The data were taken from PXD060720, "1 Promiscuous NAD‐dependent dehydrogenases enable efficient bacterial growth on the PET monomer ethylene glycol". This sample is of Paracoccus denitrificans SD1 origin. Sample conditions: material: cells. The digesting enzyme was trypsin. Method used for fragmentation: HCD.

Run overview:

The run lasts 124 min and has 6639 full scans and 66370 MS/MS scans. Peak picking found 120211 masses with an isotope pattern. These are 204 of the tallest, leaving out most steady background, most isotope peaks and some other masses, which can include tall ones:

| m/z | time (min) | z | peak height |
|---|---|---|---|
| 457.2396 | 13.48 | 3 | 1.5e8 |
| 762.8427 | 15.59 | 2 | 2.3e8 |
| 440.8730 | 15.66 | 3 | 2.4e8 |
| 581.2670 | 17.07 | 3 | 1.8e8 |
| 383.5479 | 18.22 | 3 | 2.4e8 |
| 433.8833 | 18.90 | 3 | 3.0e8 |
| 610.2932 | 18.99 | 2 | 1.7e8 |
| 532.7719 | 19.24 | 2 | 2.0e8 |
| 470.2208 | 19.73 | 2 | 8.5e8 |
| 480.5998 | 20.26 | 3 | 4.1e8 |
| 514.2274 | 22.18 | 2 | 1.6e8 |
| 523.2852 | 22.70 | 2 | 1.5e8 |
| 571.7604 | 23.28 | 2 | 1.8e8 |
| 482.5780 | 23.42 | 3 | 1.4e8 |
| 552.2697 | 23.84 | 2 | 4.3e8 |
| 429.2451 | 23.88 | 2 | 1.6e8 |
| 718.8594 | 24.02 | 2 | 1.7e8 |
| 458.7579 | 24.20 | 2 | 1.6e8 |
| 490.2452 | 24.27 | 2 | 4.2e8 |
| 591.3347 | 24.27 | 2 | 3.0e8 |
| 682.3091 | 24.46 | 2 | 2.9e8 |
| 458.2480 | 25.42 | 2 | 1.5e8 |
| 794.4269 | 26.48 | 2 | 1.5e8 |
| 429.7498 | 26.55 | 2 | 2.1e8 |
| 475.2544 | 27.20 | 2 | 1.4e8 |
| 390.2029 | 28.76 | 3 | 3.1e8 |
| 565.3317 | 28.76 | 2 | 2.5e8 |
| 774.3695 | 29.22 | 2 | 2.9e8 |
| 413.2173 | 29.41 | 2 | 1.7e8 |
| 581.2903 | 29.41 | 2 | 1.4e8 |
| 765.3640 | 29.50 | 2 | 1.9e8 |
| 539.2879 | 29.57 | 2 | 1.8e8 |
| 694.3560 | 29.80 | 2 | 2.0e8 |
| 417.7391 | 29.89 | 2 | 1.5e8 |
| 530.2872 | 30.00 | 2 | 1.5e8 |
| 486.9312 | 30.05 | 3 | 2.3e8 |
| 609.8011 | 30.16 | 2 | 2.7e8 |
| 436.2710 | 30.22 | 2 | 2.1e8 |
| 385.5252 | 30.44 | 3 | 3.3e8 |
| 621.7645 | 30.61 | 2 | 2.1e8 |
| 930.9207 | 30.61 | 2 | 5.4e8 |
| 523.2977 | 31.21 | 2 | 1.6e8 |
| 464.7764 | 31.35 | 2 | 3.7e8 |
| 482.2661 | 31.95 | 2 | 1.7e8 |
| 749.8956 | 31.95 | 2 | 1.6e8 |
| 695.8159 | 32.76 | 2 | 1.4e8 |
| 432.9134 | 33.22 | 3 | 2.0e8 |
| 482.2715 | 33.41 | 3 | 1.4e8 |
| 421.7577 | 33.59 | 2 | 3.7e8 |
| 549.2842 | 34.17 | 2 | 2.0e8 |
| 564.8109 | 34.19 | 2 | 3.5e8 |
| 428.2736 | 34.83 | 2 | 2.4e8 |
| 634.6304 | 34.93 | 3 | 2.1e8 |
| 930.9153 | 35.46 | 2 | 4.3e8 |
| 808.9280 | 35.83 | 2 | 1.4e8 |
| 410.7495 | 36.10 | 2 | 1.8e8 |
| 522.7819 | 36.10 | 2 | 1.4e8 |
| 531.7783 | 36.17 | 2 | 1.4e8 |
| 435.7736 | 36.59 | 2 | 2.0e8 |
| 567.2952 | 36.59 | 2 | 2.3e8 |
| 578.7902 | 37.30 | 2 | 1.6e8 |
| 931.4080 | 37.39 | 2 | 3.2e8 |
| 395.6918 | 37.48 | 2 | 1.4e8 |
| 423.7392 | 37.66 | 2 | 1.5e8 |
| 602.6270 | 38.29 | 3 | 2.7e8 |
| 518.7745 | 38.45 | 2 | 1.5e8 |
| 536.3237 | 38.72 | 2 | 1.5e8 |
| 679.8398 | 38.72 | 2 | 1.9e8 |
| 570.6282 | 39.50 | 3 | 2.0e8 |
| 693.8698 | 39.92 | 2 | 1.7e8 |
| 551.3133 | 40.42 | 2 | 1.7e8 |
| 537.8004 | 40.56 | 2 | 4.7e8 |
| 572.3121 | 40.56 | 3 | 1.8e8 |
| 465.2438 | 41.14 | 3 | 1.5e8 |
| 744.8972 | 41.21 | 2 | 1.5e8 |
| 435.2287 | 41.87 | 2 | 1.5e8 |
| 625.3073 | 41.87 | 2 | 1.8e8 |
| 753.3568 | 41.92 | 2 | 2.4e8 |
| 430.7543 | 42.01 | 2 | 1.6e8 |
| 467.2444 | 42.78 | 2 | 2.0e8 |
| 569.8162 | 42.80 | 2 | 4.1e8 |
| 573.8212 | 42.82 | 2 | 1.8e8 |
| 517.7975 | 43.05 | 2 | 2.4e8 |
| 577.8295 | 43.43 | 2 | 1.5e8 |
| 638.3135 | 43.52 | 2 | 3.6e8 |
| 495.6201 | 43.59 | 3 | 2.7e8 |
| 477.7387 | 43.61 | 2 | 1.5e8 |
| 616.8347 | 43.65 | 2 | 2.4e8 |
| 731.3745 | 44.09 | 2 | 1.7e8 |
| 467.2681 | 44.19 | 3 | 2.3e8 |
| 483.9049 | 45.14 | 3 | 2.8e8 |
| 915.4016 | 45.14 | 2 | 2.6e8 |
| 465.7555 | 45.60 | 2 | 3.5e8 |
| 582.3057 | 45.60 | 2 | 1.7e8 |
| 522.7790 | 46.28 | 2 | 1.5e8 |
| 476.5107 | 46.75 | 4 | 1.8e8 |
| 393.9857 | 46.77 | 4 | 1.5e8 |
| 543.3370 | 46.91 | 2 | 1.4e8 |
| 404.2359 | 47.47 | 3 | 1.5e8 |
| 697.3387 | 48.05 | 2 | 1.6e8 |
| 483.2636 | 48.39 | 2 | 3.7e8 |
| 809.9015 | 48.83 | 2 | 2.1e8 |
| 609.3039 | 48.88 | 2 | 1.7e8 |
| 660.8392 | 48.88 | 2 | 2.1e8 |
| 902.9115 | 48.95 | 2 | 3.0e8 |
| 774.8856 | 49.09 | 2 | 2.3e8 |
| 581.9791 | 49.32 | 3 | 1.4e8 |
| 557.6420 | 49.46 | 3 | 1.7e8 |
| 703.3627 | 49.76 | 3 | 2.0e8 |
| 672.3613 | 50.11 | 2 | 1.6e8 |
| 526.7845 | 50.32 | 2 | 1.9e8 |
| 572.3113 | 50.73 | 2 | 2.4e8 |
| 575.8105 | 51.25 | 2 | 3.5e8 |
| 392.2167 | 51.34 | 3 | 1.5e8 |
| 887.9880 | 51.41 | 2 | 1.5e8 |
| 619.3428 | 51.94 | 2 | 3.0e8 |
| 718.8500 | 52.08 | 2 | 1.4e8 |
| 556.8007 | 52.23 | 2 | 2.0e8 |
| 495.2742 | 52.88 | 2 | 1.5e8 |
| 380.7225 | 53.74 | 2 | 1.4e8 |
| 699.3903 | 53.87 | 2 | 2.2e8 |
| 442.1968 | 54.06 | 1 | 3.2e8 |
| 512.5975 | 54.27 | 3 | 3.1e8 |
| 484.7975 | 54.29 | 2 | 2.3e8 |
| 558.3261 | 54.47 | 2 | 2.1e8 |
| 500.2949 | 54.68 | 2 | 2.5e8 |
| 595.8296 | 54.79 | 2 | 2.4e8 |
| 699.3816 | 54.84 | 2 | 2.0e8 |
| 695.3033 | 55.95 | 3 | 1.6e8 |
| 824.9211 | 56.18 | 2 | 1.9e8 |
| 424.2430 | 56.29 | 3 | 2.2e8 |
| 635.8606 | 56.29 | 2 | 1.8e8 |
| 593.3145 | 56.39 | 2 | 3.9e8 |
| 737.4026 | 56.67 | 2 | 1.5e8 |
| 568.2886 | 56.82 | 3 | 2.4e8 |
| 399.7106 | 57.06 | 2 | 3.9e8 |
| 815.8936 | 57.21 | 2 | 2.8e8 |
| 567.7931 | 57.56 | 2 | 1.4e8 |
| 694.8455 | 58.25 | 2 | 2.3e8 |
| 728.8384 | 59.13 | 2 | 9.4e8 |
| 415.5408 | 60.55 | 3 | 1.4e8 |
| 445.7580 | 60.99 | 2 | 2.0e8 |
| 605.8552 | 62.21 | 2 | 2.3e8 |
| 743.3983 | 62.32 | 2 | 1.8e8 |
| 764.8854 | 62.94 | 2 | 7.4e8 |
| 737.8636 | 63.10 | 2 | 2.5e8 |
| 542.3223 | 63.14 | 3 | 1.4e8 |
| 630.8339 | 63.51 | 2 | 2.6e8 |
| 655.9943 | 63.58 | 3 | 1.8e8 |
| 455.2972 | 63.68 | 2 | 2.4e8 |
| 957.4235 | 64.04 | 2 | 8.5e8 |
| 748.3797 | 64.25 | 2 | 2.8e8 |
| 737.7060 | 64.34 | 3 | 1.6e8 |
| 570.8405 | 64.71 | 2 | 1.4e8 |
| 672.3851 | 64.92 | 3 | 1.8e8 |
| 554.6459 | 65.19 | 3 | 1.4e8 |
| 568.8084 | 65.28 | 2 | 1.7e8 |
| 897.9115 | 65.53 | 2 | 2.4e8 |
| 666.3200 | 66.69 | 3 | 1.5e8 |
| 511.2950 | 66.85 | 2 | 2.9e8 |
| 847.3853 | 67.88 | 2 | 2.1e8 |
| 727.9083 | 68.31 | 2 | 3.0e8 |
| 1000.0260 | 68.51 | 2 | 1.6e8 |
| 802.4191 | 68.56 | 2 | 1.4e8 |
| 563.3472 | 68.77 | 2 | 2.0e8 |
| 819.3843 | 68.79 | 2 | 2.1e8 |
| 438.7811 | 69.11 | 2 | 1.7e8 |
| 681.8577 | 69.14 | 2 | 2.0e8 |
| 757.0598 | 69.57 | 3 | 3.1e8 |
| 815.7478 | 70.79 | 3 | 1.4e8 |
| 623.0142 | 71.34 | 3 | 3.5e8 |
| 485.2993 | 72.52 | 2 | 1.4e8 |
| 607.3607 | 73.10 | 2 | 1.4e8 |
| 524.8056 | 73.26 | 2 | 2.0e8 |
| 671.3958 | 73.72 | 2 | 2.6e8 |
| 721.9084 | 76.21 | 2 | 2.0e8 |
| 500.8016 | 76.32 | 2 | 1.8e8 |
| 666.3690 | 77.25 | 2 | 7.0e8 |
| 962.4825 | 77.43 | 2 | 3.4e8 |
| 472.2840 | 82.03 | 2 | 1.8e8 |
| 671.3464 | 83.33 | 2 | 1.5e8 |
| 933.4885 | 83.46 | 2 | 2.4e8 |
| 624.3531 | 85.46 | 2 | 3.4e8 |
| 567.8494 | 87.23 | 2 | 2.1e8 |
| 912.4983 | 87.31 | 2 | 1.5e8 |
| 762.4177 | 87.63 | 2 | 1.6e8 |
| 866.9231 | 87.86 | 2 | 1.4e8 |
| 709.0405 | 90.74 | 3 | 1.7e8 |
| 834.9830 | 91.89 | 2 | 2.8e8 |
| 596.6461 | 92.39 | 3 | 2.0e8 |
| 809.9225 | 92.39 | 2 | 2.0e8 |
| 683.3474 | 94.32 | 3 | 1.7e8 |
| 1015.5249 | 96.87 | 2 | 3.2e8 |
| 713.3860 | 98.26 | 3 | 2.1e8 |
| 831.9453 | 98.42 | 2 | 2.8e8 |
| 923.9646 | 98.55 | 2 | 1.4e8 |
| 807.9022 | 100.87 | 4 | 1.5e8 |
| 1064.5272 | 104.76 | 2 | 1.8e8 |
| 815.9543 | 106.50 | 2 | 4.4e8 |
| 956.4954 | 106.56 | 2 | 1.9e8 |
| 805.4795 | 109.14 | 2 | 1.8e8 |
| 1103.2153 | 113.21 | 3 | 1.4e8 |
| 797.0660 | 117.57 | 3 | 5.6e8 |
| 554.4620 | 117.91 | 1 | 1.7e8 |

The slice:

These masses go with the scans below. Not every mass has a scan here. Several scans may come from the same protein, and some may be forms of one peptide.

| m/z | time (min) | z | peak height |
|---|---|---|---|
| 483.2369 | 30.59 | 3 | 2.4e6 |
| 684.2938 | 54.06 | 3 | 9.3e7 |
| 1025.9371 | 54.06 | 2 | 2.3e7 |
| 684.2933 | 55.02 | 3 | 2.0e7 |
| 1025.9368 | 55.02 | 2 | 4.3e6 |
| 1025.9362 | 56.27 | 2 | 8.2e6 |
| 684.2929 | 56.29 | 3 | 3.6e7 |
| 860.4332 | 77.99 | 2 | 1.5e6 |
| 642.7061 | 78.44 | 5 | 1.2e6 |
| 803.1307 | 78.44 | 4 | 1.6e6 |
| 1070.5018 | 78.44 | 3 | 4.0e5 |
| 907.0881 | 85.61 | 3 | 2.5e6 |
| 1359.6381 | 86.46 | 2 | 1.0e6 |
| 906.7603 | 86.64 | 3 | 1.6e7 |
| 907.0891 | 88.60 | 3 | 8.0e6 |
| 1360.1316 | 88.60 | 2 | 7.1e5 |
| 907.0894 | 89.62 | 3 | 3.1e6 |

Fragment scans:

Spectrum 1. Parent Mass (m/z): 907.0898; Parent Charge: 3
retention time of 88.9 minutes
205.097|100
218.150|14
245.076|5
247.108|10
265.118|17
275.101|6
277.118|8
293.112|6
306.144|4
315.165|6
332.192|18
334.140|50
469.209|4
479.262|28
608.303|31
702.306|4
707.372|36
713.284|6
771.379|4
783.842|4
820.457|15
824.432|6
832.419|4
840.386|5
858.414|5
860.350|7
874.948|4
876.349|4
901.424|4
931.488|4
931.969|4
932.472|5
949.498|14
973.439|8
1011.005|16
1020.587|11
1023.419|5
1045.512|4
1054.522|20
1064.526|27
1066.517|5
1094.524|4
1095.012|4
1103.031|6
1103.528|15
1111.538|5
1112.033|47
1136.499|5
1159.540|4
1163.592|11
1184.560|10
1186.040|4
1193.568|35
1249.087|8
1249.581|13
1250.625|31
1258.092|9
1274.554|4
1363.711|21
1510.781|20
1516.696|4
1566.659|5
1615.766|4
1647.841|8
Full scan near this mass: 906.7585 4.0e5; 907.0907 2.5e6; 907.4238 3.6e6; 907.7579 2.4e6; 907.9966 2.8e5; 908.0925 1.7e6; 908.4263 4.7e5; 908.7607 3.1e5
Top candidate: GFEYN[Deamidated]SGTNTHFLSVDEIVEFNAK (prob. 0.98)
Peak labels: 218.150 y2 | 332.192 y3 | 479.262 y4 | 608.303 y5 | 707.372 y6 | 820.457 y7 | 949.498 y8 | 1064.526 y9 | 1163.592 y10 | 1250.625 y11 | 1363.711 y12 | 1510.781 y13 | 1647.841 y14 | 824.432 y14(2+) | 874.948 y15(2+) | 931.969 y16(2+) | 1011.005 y18(2+) | 1054.522 y19(2+) | 1112.033 y20(2+) | 1193.568 y21(2+) | 1258.092 y22(2+) | 205.097 b2 | 334.140 b3 | 315.165 y3-NH3 | 931.488 y8-H2O | 932.472 y8-NH3 | 1045.512 y19-H2O(2+) | 1103.031 y20-H2O(2+) | 1103.528 y20-NH3(2+) | 1184.560 y21-H2O(2+) | 1249.087 y22-H2O(2+) | 1249.581 y22-NH3(2+) | 306.144 a3 | 245.076 DE internal | 265.118 EY-CO internal | 275.101 EY-H2O internal | 277.118 FE internal | 293.112 EY internal

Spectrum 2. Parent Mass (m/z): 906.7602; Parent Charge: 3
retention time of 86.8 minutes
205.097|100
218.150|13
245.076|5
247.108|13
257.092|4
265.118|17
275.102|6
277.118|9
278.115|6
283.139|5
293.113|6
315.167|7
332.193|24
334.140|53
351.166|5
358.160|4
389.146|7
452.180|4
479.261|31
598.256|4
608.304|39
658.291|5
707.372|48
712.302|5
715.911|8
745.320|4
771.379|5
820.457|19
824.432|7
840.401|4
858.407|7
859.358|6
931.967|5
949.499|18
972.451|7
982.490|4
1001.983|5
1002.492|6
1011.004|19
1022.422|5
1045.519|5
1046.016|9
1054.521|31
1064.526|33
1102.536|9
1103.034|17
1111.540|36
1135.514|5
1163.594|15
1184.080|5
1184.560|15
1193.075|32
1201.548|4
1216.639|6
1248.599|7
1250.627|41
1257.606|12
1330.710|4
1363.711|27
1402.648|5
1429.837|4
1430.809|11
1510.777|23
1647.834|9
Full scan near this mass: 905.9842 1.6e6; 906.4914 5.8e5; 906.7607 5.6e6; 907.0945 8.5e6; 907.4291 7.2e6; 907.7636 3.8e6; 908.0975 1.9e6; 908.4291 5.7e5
Relative to scan 1, this peptide measures about 0.99 Da lighter. Shared peaks include that scan's y10, y11, y12, y13, y14, y16(2+), y18(2+) and y19(2+). Shifted by that mass, divided by the ion's charge: scan 1's y20(2+) to 1111.540, y21(2+) to 1193.075.
Top candidate: GFEYNSGTNTHFLSVDEIVEFNAK (prob. 0.99)
Peak labels: 218.150 y2 | 332.193 y3 | 479.261 y4 | 608.304 y5 | 707.372 y6 | 820.457 y7 | 949.499 y8 | 1064.526 y9 | 1163.594 y10 | 1250.627 y11 | 1363.711 y12 | 1510.777 y13 | 1647.834 y14 | 931.967 y16(2+) | 982.490 y17(2+) | 1011.004 y18(2+) | 1054.521 y19(2+) | 1111.540 y20(2+) | 1193.075 y21(2+) | 205.097 b2 | 334.140 b3 | 315.167 y3-NH3 | 1002.492 y18-NH3(2+) | 1045.519 y19-H2O(2+) | 1102.536 y20-H2O(2+) | 1103.034 y20-NH3(2+) | 1184.560 y21-NH3(2+) | 245.076 DE internal | 265.118 EY-CO internal | 275.102 EY-H2O internal | 277.118 FE internal | 278.115 YN internal | 293.113 EY internal | 358.160 DEI internal | 1046.016 y19-H2O(2+) 13C

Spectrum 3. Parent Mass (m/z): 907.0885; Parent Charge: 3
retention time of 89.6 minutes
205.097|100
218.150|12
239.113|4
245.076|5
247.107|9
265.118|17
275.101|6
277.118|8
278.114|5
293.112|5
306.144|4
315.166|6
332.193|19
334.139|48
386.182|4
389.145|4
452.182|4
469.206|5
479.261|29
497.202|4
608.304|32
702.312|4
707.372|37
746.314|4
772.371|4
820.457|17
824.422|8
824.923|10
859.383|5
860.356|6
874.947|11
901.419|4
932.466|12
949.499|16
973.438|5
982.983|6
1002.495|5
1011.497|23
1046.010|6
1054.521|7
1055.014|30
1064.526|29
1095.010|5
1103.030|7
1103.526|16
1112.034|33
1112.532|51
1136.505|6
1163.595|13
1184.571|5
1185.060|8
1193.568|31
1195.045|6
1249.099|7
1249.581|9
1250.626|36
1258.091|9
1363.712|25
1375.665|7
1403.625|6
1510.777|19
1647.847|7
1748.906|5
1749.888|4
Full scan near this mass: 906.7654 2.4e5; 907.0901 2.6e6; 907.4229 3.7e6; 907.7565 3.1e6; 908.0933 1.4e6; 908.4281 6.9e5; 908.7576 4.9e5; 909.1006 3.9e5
Same precursor as scan 1. A modification may sit on another residue here, which would move the fragments between the two sites. Recurring here: scan 1's y12, y13, y14, y14(2+), y15(2+), y20(2+), y21(2+) and y22(2+).
Top candidate: GFEYNSGTN[Deamidated]THFLSVDEIVEFNAK (prob. 0.98)
Peak labels: 218.150 y2 | 332.193 y3 | 479.261 y4 | 608.304 y5 | 707.372 y6 | 820.457 y7 | 949.499 y8 | 1064.526 y9 | 1163.595 y10 | 1250.626 y11 | 1363.712 y12 | 1510.777 y13 | 1647.847 y14 | 824.422 y14(2+) | 874.947 y15(2+) | 932.466 y16(2+) | 982.983 y17(2+) | 1011.497 y18(2+) | 1055.014 y19(2+) | 1112.034 y20(2+) | 1193.568 y21(2+) | 1258.091 y22(2+) | 205.097 b2 | 334.139 b3 | 497.202 b4 | 315.166 y3-NH3 | 1002.495 y18-H2O(2+) | 1046.010 y19-H2O(2+) | 1103.030 y20-H2O(2+) | 1103.526 y20-NH3(2+) | 1185.060 y21-NH3(2+) | 1249.581 y22-NH3(2+) | 306.144 a3 | 469.206 a4 | 901.419 parent-NH3(3+) | 239.113 TH internal | 245.076 DE internal | 265.118 EY-CO internal | 275.101 EY-H2O internal | 277.118 FE internal | 278.114 YN internal | 293.112 EY internal | 386.182 THF internal | 824.923 y14(2+) 13C | 1112.532 y20(2+) 13C

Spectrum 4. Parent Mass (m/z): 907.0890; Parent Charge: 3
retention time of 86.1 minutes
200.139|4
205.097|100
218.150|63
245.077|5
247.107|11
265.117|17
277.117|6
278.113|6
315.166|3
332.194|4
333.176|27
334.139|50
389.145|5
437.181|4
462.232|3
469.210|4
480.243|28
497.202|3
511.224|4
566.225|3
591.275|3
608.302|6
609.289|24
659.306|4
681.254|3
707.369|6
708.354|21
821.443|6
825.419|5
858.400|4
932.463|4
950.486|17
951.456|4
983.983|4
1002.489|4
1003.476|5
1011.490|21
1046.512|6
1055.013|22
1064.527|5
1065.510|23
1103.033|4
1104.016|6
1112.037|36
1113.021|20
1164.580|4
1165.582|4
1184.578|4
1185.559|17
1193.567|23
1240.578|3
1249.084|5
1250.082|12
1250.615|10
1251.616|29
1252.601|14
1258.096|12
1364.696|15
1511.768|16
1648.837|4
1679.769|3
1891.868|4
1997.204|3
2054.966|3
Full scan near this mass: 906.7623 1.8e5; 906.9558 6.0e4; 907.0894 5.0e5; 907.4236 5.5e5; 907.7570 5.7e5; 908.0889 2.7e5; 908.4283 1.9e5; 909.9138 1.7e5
The same precursor as scan 3, but 4 min earlier. A modification may sit on another residue here, which would move the fragments between the two sites. Shared peaks include scan 3's b4, y2, y16(2+), y18(2+), y19(2+), y20(2+), y21(2+) and y22(2+).
Top candidate: GFEYNSGTNTHFLSVDEIVEFN[Deamidated]AK (prob. 0.99)
Peak labels: 218.150 y2 | 333.176 y3 | 480.243 y4 | 609.289 y5 | 708.354 y6 | 821.443 y7 | 950.486 y8 | 1065.510 y9 | 1164.580 y10 | 1251.616 y11 | 1364.696 y12 | 1511.768 y13 | 1648.837 y14 | 932.463 y16(2+) | 1011.490 y18(2+) | 1055.013 y19(2+) | 1112.037 y20(2+) | 1193.567 y21(2+) | 1258.096 y22(2+) | 205.097 b2 | 334.139 b3 | 497.202 b4 | 200.139 y2-H2O | 315.166 y3-H2O | 591.275 y5-H2O | 1002.489 y18-H2O(2+) | 1046.512 y19-NH3(2+) | 1103.033 y20-H2O(2+) | 1249.084 y22-H2O(2+) | 681.254 b6-NH3 | 469.210 a4 | 245.077 DE internal | 277.117 FE internal | 278.113 YN internal | 1165.582 y10 13C

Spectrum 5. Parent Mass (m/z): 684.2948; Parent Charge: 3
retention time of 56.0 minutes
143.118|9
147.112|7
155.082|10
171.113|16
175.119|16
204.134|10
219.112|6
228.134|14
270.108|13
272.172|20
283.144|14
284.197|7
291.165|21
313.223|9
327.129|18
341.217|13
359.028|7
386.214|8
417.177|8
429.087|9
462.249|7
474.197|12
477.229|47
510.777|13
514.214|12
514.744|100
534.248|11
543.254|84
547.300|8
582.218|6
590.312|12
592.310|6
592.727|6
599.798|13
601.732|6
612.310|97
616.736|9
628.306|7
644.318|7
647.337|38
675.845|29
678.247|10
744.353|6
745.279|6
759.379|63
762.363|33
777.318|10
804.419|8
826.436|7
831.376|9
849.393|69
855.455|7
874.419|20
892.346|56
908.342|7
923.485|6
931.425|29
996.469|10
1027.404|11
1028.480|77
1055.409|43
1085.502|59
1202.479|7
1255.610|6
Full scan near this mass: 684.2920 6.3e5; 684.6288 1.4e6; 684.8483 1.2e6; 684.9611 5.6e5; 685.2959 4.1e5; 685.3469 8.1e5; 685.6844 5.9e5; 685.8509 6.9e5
Top candidate: FYDHDVDYFSN[Deamidated]GIGESGK (prob. 0.99)
Peak labels: 147.112 y1 | 204.134 y2 | 291.165 y3 | 477.229 y5 | 590.312 y6 | 647.337 y7 | 762.363 y8 | 849.393 y9 | 996.469 y10 | 678.247 b5 | 777.318 b6 | 892.346 b7 | 1055.409 b8 | 1202.479 b9 | 744.353 y8-H2O | 831.376 y9-H2O | 283.144 a2 | 228.134 GIG internal

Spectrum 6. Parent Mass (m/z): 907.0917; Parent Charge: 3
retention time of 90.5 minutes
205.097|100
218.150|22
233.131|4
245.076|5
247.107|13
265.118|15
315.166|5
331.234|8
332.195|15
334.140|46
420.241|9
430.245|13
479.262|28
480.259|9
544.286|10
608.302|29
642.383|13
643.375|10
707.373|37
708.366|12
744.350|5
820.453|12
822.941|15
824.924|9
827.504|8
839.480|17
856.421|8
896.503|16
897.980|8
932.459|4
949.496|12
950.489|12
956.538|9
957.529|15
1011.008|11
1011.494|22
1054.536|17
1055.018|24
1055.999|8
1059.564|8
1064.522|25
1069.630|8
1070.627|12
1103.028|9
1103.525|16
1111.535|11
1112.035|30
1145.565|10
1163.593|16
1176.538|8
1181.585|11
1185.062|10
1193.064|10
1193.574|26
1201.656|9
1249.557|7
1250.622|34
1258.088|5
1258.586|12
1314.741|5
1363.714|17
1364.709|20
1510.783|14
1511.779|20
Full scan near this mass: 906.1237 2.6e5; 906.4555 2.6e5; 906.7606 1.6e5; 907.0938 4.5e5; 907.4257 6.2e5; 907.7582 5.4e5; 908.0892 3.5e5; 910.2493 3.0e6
Same precursor as scan 1, but 2 min later. A modification may sit on another residue here, which would move the fragments between the two sites. The peaks in common include that scan's y9, y10, y11, y12, y13, y20(2+), y21(2+) and y22(2+).
Top candidate: GFEYNSGTN[Deamidated]THFLSVDEIVEFNAK (prob. 0.85)
Peak labels: 218.150 y2 | 332.195 y3 | 479.262 y4 | 608.302 y5 | 707.373 y6 | 820.453 y7 | 949.496 y8 | 1064.522 y9 | 1163.593 y10 | 1250.622 y11 | 1363.714 y12 | 1510.783 y13 | 932.459 y16(2+) | 1011.494 y18(2+) | 1055.018 y19(2+) | 1112.035 y20(2+) | 1193.574 y21(2+) | 1258.088 y22(2+) | 205.097 b2 | 334.140 b3 | 315.166 y3-NH3 | 1103.028 y20-H2O(2+) | 1103.525 y20-NH3(2+) | 1185.062 y21-NH3(2+) | 1249.557 y22-NH3(2+) | 245.076 DE internal | 1258.586 y22(2+) 13C | 1364.709 y12 13C | 1511.779 y13 13C

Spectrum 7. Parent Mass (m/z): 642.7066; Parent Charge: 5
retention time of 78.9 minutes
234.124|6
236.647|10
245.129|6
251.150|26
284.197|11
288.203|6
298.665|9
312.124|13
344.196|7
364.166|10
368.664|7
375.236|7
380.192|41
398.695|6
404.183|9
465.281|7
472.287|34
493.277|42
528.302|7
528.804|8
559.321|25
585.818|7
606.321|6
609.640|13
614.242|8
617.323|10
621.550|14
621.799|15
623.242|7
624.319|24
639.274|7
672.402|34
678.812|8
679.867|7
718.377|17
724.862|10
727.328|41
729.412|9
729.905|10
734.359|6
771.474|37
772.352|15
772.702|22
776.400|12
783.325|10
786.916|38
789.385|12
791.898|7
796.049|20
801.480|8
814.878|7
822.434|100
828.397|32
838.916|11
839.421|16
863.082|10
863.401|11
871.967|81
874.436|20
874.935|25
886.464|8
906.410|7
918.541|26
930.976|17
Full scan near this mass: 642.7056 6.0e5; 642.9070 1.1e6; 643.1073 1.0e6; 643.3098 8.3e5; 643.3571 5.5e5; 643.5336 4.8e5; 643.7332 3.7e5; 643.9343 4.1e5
Top candidate: LHEIMCPADDSHLAVEYDDHFVLSPSIR (prob. 0.90)
Peak labels: 288.203 y2 | 375.236 y3 | 472.287 y4 | 236.647 y4(2+) | 559.321 y5 | 672.402 y6 | 771.474 y7 | 918.541 y8 | 528.302 y9(2+) | 585.818 y10(2+) | 724.862 y12(2+) | 789.385 y13(2+) | 838.916 y14(2+) | 874.436 y15(2+) | 930.976 y16(2+) | 796.049 y21(3+) | 828.397 y22(3+) | 906.410 y24(3+) | 251.150 b2 | 380.192 b3 | 493.277 b4 | 624.319 b5 | 727.328 b6 | 364.166 b6(2+) | 465.281 a4 | 284.197 LAV internal | 623.242 PADDSH internal | 528.804 y9(2+) 13C | 839.421 y14(2+) 13C | 874.935 y15(2+) 13C

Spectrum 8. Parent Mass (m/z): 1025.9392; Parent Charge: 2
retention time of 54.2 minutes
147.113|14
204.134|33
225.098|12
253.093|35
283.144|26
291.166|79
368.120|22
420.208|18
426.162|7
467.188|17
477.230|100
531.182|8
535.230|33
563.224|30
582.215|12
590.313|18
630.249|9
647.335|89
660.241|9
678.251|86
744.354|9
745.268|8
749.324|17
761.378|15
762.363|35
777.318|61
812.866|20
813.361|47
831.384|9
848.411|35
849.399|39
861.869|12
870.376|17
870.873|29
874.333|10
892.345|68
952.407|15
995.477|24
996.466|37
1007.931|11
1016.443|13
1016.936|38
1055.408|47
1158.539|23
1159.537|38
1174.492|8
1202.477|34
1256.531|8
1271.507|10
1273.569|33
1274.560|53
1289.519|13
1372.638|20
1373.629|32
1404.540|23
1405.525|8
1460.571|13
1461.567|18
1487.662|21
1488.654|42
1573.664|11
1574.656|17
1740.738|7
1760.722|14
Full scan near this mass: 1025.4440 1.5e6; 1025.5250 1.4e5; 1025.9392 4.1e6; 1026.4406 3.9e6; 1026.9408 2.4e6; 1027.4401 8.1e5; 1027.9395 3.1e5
The same neutral mass as scan 5, at another charge, but 2 min earlier. Recurring here: that scan's y2, y3, y5, y6, y7, y8, y9 and y10.
Top candidate: FYDHDVDYFSN[Deamidated]GIGESGK (prob. 0.99)
Peak labels: 147.113 y1 | 204.134 y2 | 291.166 y3 | 420.208 y4 | 477.230 y5 | 590.313 y6 | 647.335 y7 | 762.363 y8 | 849.399 y9 | 996.466 y10 | 1159.537 y11 | 1274.560 y12 | 1373.629 y13 | 1488.654 y14 | 813.361 y15(2+) | 1740.738 y16 | 870.873 y16(2+) | 952.407 y17(2+) | 426.162 b3 | 563.224 b4 | 678.251 b5 | 777.318 b6 | 892.345 b7 | 1055.408 b8 | 1202.477 b9 | 1289.519 b10 | 1404.540 b11 | 1461.567 b12 | 1574.656 b13 | 1760.722 b15 | 744.354 y8-H2O | 831.384 y9-H2O | 1256.531 y12-H2O | 861.869 y16-H2O(2+) | 660.241 b5-H2O | 874.333 b7-H2O | 1271.507 b10-H2O | 283.144 a2 | 535.230 a4 | 749.324 a6 | 1174.492 a9 | 1016.936 parent-H2O(2+) | 225.098 DH-CO internal | 253.093 DH internal | 368.120 DHD internal | 467.188 DHDV internal | 531.182 YDHD internal

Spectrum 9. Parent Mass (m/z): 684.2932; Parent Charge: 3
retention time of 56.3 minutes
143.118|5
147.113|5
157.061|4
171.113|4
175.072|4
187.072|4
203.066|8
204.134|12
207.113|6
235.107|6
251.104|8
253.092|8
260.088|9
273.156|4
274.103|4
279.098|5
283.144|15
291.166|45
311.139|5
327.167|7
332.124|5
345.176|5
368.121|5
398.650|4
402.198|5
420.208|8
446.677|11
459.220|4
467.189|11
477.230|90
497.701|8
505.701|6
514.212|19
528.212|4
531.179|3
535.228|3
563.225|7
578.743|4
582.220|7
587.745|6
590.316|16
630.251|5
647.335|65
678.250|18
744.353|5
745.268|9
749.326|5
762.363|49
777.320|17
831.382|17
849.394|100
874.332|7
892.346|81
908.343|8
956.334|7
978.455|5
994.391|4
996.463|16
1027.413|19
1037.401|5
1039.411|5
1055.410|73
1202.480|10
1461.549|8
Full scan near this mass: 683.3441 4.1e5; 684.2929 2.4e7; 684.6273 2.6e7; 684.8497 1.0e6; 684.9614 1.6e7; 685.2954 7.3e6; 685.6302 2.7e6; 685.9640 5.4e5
The same precursor as scan 5 and at about the same time. Recurring here: that scan's y2, y3, y5, y6, y7, y8, y9 and y10.
Top candidate: FYDHDVDYFSN[Deamidated]GIGESGK (prob. 0.99)
Peak labels: 147.113 y1 | 204.134 y2 | 291.166 y3 | 420.208 y4 | 477.230 y5 | 590.316 y6 | 647.335 y7 | 762.363 y8 | 849.394 y9 | 996.463 y10 | 311.139 b2 | 563.225 b4 | 678.250 b5 | 777.320 b6 | 892.346 b7 | 446.677 b7(2+) | 1055.410 b8 | 528.212 b8(2+) | 1202.480 b9 | 1461.549 b12 | 273.156 y3-H2O | 402.198 y4-H2O | 459.220 y5-H2O | 744.353 y8-H2O | 831.382 y9-H2O | 978.455 y10-H2O | 874.332 b7-H2O | 1037.401 b8-H2O | 283.144 a2 | 535.228 a4 | 749.326 a6 | 1027.413 a8 | 143.118 GI-CO internal | 171.113 GI internal | 175.072 SN[Deamidated]-CO internal | 187.072 GE internal | 203.066 SN[Deamidated] internal | 207.113 FS-CO internal | 235.107 FS internal | 251.104 YD-CO internal | 253.092 DH internal | 260.088 SN[Deamidated]G internal | 274.103 GES internal | 279.098 YD internal | 368.121 DHD internal | 467.189 DHDV internal | 531.179 YDHD internal

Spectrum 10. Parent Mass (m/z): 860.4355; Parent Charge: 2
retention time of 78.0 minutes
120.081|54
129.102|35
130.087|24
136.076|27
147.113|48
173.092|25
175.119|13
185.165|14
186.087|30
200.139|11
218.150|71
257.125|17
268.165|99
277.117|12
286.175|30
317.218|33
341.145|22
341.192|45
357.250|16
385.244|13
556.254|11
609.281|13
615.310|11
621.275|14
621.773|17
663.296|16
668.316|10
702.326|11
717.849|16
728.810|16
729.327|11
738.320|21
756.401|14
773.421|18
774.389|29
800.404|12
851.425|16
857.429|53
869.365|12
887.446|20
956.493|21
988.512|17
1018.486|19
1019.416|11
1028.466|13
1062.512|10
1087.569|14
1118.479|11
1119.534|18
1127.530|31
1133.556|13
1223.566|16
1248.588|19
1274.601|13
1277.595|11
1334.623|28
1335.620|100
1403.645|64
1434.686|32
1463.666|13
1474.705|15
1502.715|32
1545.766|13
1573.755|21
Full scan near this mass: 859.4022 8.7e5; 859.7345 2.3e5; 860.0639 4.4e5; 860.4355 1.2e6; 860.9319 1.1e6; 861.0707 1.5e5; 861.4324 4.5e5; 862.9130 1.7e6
Top candidate: no reliable match

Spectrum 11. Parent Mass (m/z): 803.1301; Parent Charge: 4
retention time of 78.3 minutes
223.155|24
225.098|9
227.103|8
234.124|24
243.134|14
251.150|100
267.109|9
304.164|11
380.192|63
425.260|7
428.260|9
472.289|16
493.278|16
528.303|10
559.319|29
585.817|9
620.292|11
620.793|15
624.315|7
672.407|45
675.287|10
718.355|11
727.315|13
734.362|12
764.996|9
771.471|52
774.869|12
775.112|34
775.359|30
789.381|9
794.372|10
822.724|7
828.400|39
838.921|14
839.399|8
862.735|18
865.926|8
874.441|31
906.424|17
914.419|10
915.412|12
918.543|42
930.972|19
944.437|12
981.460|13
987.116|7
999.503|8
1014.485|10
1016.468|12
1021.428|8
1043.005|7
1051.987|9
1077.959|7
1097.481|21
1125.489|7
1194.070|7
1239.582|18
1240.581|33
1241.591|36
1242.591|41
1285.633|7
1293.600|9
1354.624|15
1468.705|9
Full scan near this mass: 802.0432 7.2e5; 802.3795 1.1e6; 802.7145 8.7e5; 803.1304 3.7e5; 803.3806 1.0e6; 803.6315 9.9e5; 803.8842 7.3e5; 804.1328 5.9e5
Same neutral mass as scan 7, at another charge. Recurring here: that scan's y9(2+), y10(2+), y13(2+), y14(2+), y15(2+), y16(2+), y22(3+) and y24(3+).
Top candidate: LHEIMCPADDSHLAVEYDDHFVLSPSIR (prob. 0.90)
Peak labels: 472.289 y4 | 559.319 y5 | 672.407 y6 | 771.471 y7 | 918.543 y8 | 528.303 y9(2+) | 585.817 y10(2+) | 1285.633 y11 | 789.381 y13(2+) | 838.921 y14(2+) | 874.441 y15(2+) | 930.972 y16(2+) | 999.503 y17(2+) | 1043.005 y18(2+) | 828.400 y22(3+) | 1293.600 y23(2+) | 862.735 y23(3+) | 906.424 y24(3+) | 987.116 y26(3+) | 251.150 b2 | 380.192 b3 | 493.278 b4 | 624.315 b5 | 727.315 b6 | 1125.489 b10 | 675.287 b12(2+) | 1077.959 b19(2+) | 865.926 y15-NH3(2+) | 223.155 a2 | 1097.481 a10 | 225.098 SH internal | 243.134 EI internal | 267.109 HE internal
Apparently also in the isolation window: VGFADGEYVLNPEVQDMDHLR, 3+, precursor 802.04. Ions: 304.164 b3 | 425.260 y3 | 914.419 y7 | 1239.582 y10

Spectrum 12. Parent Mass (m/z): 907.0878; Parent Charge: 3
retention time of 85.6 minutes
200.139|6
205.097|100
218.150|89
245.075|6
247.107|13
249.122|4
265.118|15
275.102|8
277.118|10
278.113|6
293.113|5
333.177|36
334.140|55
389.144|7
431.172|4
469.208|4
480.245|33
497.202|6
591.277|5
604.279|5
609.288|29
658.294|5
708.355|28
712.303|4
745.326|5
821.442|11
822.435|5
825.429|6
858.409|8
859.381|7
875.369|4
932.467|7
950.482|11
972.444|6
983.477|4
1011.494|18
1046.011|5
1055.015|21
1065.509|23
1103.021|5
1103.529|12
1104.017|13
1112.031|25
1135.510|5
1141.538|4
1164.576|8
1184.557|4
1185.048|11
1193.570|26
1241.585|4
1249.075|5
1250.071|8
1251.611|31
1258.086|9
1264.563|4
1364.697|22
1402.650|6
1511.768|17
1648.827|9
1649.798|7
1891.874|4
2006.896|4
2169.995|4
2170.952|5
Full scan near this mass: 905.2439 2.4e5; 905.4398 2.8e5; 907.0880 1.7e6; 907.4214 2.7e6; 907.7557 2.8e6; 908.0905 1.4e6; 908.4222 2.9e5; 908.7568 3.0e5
Same precursor as scan 3, but 4 min earlier. A modification may sit on another residue here, which would move the fragments between the two sites. The peaks in common include scan 3's b4, y2, y16(2+), y18(2+), y19(2+), y20(2+), y21(2+) and y22(2+).
Top candidate: GFEYNSGTNTHFLSVDEIVEFN[Deamidated]AK (prob. 0.99)
Peak labels: 218.150 y2 | 333.177 y3 | 480.245 y4 | 609.288 y5 | 708.355 y6 | 821.442 y7 | 950.482 y8 | 1065.509 y9 | 1164.576 y10 | 1251.611 y11 | 1364.697 y12 | 1511.768 y13 | 1648.827 y14 | 932.467 y16(2+) | 1011.494 y18(2+) | 1055.015 y19(2+) | 1112.031 y20(2+) | 1193.570 y21(2+) | 1258.086 y22(2+) | 205.097 b2 | 334.140 b3 | 497.202 b4 | 200.139 y2-H2O | 591.277 y5-H2O | 1046.011 y19-H2O(2+) | 1103.021 y20-H2O(2+) | 1184.557 y21-H2O(2+) | 1249.075 y22-H2O(2+) | 1185.048 b21-H2O(2+) | 469.208 a4 | 245.075 DE internal | 249.122 FE-CO internal | 265.118 EY-CO internal | 275.102 EY-H2O internal | 277.118 FE internal | 278.113 YN internal | 293.113 EY internal | 1103.529 y20-H2O(2+) 13C

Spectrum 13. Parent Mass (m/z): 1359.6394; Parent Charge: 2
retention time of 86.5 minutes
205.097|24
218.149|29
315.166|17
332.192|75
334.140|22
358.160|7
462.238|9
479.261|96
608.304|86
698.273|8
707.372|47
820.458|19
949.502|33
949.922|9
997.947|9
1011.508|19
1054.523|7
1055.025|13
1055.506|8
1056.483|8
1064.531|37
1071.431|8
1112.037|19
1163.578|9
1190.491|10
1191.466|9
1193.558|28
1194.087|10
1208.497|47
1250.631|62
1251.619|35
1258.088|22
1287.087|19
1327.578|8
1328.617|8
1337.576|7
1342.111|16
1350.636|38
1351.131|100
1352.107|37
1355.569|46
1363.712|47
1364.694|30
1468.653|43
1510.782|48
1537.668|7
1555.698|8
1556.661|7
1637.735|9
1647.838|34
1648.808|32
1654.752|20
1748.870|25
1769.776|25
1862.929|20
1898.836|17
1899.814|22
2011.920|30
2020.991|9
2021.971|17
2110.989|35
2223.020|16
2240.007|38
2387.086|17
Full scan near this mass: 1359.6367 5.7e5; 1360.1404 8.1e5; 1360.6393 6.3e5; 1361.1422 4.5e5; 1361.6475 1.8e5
The same neutral mass as scan 2, in a different charge state and at about the same time. The peaks in common include scan 2's y7, y8, y9, y11, y12, y13, y14 and y19(2+).
Top candidate: GFEYNSGTNTHFLSVDEIVEFNAK (prob. 0.99)
Peak labels: 218.149 y2 | 332.192 y3 | 479.261 y4 | 608.304 y5 | 707.372 y6 | 820.458 y7 | 949.502 y8 | 1064.531 y9 | 1250.631 y11 | 1363.712 y12 | 1510.782 y13 | 1647.838 y14 | 1748.870 y15 | 1862.929 y16 | 2020.991 y18 | 1054.523 y19(2+) | 205.097 b2 | 334.140 b3 | 698.273 b6 | 1071.431 b10 | 1208.497 b11 | 1355.569 b12 | 1468.653 b13 | 1555.698 b14 | 1654.752 b15 | 1769.776 b16 | 1898.836 b17 | 949.922 b17(2+) | 2011.920 b18 | 2110.989 b19 | 2240.007 b20 | 2387.086 b21 | 315.166 y3-NH3 | 462.238 y4-NH3 | 1190.491 b11-H2O | 1191.466 b11-NH3 | 1537.668 b14-H2O | 1637.735 b15-NH3 | 997.947 b18-NH3(2+) | 1327.578 a12 | 1350.636 parent-H2O(2+) | 1351.131 parent-NH3(2+) | 358.160 DEI internal | 1055.025 y19(2+) 13C

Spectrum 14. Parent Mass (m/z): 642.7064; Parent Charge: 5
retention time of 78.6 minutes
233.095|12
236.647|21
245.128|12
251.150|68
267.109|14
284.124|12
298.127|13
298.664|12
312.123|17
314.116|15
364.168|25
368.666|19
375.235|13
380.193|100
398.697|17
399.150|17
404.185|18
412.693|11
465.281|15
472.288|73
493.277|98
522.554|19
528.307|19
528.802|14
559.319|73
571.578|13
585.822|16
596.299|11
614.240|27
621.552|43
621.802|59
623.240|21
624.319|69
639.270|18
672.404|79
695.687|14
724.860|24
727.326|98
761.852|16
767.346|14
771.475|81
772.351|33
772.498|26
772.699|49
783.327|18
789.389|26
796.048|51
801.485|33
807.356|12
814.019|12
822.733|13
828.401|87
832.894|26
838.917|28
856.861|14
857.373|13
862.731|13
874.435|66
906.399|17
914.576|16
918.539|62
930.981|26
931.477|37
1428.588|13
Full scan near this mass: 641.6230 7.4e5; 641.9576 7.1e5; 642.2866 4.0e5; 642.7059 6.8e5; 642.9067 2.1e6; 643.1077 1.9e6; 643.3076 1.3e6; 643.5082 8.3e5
The same precursor as scan 7 and at about the same time. Shared peaks include that scan's y10(2+), y12(2+), y13(2+), y14(2+), y15(2+), y16(2+), y21(3+) and y22(3+).
Top candidate: LHEIMCPADDSHLAVEYDDHFVLSPSIR (prob. 0.90)
Peak labels: 375.235 y3 | 472.288 y4 | 236.647 y4(2+) | 559.319 y5 | 672.404 y6 | 771.475 y7 | 918.539 y8 | 528.307 y9(2+) | 585.822 y10(2+) | 724.860 y12(2+) | 789.389 y13(2+) | 838.917 y14(2+) | 874.435 y15(2+) | 930.981 y16(2+) | 695.687 y18(3+) | 796.048 y21(3+) | 828.401 y22(3+) | 862.731 y23(3+) | 251.150 b2 | 380.193 b3 | 493.277 b4 | 624.319 b5 | 727.326 b6 | 364.168 b6(2+) | 412.693 b7(2+) | 767.346 b14(2+) | 465.281 a4 | 267.109 HE internal | 284.124 PAD internal | 399.150 PADD internal | 623.240 PADDSH internal | 931.477 y16(2+) 13C

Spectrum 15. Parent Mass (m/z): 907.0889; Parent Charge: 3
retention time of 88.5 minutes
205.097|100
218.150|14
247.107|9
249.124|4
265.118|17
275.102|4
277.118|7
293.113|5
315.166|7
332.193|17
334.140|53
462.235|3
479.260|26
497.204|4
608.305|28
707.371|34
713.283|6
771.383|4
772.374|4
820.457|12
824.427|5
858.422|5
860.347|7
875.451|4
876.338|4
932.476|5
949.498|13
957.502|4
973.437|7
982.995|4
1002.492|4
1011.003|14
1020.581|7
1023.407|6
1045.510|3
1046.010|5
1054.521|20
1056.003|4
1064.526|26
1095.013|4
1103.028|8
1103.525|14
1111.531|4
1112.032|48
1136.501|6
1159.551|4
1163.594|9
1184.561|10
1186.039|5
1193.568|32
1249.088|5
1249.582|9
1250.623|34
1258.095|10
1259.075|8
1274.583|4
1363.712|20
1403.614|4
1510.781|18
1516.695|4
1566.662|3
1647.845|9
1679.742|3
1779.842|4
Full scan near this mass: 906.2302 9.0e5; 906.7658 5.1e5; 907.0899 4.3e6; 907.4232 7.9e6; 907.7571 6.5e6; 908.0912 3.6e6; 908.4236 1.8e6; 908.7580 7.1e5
The same precursor as scan 4, but 2 min later. A modification may sit on another residue here, which would move the fragments between the two sites. The peaks in common include that scan's b2, b3, b4, y2, y20(2+), y21(2+) and y22(2+).
Top candidate: GFEYN[Deamidated]SGTNTHFLSVDEIVEFNAK (prob. 0.98)
Peak labels: 218.150 y2 | 332.193 y3 | 479.260 y4 | 608.305 y5 | 707.371 y6 | 820.457 y7 | 949.498 y8 | 1064.526 y9 | 1163.594 y10 | 1250.623 y11 | 1363.712 y12 | 1510.781 y13 | 1647.845 y14 | 824.427 y14(2+) | 1011.003 y18(2+) | 1054.521 y19(2+) | 1112.032 y20(2+) | 1193.568 y21(2+) | 1258.095 y22(2+) | 205.097 b2 | 334.140 b3 | 497.204 b4 | 315.166 y3-NH3 | 462.235 y4-NH3 | 932.476 y8-NH3 | 1002.492 y18-NH3(2+) | 1045.510 y19-H2O(2+) | 1046.010 y19-NH3(2+) | 1103.028 y20-H2O(2+) | 1103.525 y20-NH3(2+) | 1184.561 y21-H2O(2+) | 1249.088 y22-H2O(2+) | 1249.582 y22-NH3(2+) | 249.124 FE-CO internal | 265.118 EY-CO internal | 275.102 EY-H2O internal | 277.118 FE internal | 293.113 EY internal

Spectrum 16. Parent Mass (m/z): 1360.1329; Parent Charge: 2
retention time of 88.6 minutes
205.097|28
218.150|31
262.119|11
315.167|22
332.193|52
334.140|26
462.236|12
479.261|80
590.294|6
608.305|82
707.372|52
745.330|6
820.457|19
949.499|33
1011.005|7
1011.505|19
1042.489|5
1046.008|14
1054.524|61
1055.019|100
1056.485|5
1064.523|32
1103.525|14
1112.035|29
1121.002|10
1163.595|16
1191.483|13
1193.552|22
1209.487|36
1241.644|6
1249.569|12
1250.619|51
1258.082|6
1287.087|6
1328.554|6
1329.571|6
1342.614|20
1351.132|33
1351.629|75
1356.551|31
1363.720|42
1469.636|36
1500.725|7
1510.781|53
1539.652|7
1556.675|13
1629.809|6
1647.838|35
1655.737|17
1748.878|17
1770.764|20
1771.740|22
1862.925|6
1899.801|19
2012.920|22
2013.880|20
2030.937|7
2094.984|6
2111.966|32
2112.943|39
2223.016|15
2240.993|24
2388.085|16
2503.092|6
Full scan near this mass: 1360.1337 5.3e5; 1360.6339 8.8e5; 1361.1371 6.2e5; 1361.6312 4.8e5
Same neutral mass as scan 6, at another charge, but 2 min earlier. A modification may sit on another residue here, which would move the fragments between the two sites. Recurring here: that scan's y9, y10, y11, y12, y13, y20(2+), y21(2+) and y22(2+).
Top candidate: GFEYN[Deamidated]SGTNTHFLSVDEIVEFNAK (prob. 0.95)
Peak labels: 218.150 y2 | 332.193 y3 | 479.261 y4 | 608.305 y5 | 707.372 y6 | 820.457 y7 | 949.499 y8 | 1064.523 y9 | 1163.595 y10 | 1250.619 y11 | 1363.720 y12 | 1510.781 y13 | 1647.838 y14 | 1748.878 y15 | 1862.925 y16 | 1011.005 y18(2+) | 1054.524 y19(2+) | 1112.035 y20(2+) | 1193.552 y21(2+) | 1258.082 y22(2+) | 205.097 b2 | 334.140 b3 | 1209.487 b11 | 1356.551 b12 | 1469.636 b13 | 1556.675 b14 | 1655.737 b15 | 1770.764 b16 | 1899.801 b17 | 2111.966 b19 | 1056.485 b19(2+) | 2240.993 b20 | 1121.002 b20(2+) | 2388.085 b21 | 1287.087 b23(2+) | 315.167 y3-NH3 | 462.236 y4-NH3 | 590.294 y5-H2O | 1629.809 y14-H2O | 1046.008 y19-NH3(2+) | 1103.525 y20-NH3(2+) | 1249.569 y22-NH3(2+) | 1191.483 b11-H2O | 1539.652 b14-NH3 | 1328.554 a12 | 1351.132 parent-H2O(2+) | 1351.629 parent-NH3(2+) | 262.119 FN internal | 1055.019 y19(2+) 13C

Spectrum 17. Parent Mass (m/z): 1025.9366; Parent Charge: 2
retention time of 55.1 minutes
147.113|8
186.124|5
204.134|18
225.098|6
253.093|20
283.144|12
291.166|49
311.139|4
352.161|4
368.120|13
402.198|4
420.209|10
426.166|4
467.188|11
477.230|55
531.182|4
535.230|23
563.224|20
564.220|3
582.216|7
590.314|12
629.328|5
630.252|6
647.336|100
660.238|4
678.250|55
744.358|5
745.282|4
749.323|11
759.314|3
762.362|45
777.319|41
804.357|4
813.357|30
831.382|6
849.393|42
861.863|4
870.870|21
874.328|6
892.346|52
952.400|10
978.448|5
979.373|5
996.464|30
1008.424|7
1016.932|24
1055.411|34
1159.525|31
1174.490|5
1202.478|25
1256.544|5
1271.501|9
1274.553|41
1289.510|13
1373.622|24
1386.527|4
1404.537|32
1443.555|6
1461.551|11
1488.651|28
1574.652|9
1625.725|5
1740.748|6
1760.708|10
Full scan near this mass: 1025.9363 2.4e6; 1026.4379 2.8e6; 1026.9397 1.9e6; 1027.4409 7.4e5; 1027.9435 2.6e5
The same neutral mass as scan 9, in a different charge state. Recurring here: scan 9's y3, y4, y5, y6, y7, y8, y9 and y10.
Top candidate: FYDHDVDYFSN[Deamidated]GIGESGK (prob. 0.99)
Peak labels: 147.113 y1 | 204.134 y2 | 291.166 y3 | 420.209 y4 | 477.230 y5 | 590.314 y6 | 647.336 y7 | 762.362 y8 | 849.393 y9 | 996.464 y10 | 1159.525 y11 | 1274.553 y12 | 1373.622 y13 | 1488.651 y14 | 813.357 y15(2+) | 1740.748 y16 | 870.870 y16(2+) | 952.400 y17(2+) | 311.139 b2 | 426.166 b3 | 563.224 b4 | 678.250 b5 | 777.319 b6 | 892.346 b7 | 1055.411 b8 | 1202.478 b9 | 1289.510 b10 | 1404.537 b11 | 1461.551 b12 | 1574.652 b13 | 1760.708 b15 | 186.124 y2-H2O | 402.198 y4-H2O | 629.328 y7-H2O | 744.358 y8-H2O | 831.382 y9-H2O | 978.448 y10-H2O | 1256.544 y12-H2O | 804.357 y15-H2O(2+) | 861.863 y16-H2O(2+) | 660.238 b5-H2O | 759.314 b6-H2O | 874.328 b7-H2O | 1271.501 b10-H2O | 1386.527 b11-H2O | 1443.555 b12-H2O | 283.144 a2 | 535.230 a4 | 749.323 a6 | 1174.490 a9 | 1016.932 parent-H2O(2+) | 225.098 DH-CO internal | 253.093 DH internal | 352.161 HDV internal | 368.120 DHD internal | 467.188 DHDV internal | 531.182 YDHD internal

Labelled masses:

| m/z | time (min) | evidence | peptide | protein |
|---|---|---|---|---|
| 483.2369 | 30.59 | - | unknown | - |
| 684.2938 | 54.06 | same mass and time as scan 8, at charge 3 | FYDHDVDYFSN[Deamidated]GIGESGK | Polysaccharide biosynthesis protein CapD (A1AY66) |
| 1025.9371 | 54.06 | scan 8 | FYDHDVDYFSN[Deamidated]GIGESGK | Polysaccharide biosynthesis protein CapD (A1AY66) |
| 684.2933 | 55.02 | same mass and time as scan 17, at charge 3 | FYDHDVDYFSN[Deamidated]GIGESGK | Polysaccharide biosynthesis protein CapD (A1AY66) |
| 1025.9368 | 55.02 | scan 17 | FYDHDVDYFSN[Deamidated]GIGESGK | Polysaccharide biosynthesis protein CapD (A1AY66) |
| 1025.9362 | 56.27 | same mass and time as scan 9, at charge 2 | FYDHDVDYFSN[Deamidated]GIGESGK | Polysaccharide biosynthesis protein CapD (A1AY66) |
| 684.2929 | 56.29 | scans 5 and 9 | FYDHDVDYFSN[Deamidated]GIGESGK | Polysaccharide biosynthesis protein CapD (A1AY66) |
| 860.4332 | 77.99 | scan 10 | unknown | - |
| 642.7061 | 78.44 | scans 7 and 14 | LHEIMCPADDSHLAVEYDDHFVLSPSIR | Polysaccharide biosynthesis protein CapD (A1AY66) |
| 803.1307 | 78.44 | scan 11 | LHEIMCPADDSHLAVEYDDHFVLSPSIR | Polysaccharide biosynthesis protein CapD (A1AY66) |
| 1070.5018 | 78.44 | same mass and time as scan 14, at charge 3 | LHEIMCPADDSHLAVEYDDHFVLSPSIR | Polysaccharide biosynthesis protein CapD (A1AY66) |
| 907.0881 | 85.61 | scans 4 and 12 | GFEYNSGTNTHFLSVDEIVEFN[Deamidated]AK | Polysaccharide biosynthesis protein CapD (A1AY66) |
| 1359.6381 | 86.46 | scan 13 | GFEYNSGTNTHFLSVDEIVEFNAK | Polysaccharide biosynthesis protein CapD (A1AY66) |
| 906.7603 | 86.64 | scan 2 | GFEYNSGTNTHFLSVDEIVEFNAK | Polysaccharide biosynthesis protein CapD (A1AY66) |
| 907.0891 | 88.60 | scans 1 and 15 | GFEYN[Deamidated]SGTNTHFLSVDEIVEFNAK | Polysaccharide biosynthesis protein CapD (A1AY66) |
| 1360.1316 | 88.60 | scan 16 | GFEYN[Deamidated]SGTNTHFLSVDEIVEFNAK | Polysaccharide biosynthesis protein CapD (A1AY66) |
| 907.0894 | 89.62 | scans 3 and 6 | GFEYNSGTN[Deamidated]THFLSVDEIVEFNAK | Polysaccharide biosynthesis protein CapD (A1AY66) |

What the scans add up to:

- Scans 1, 2, 3, 4, 5, 6, 7, 8, 9, 11, 12, 13, 14, 15, 16 and 17: 3 peptides of Polysaccharide biosynthesis protein CapD (Pden_0093, A1AY66). These scans cover residues 257-302 and 307-330 of its 333 residues.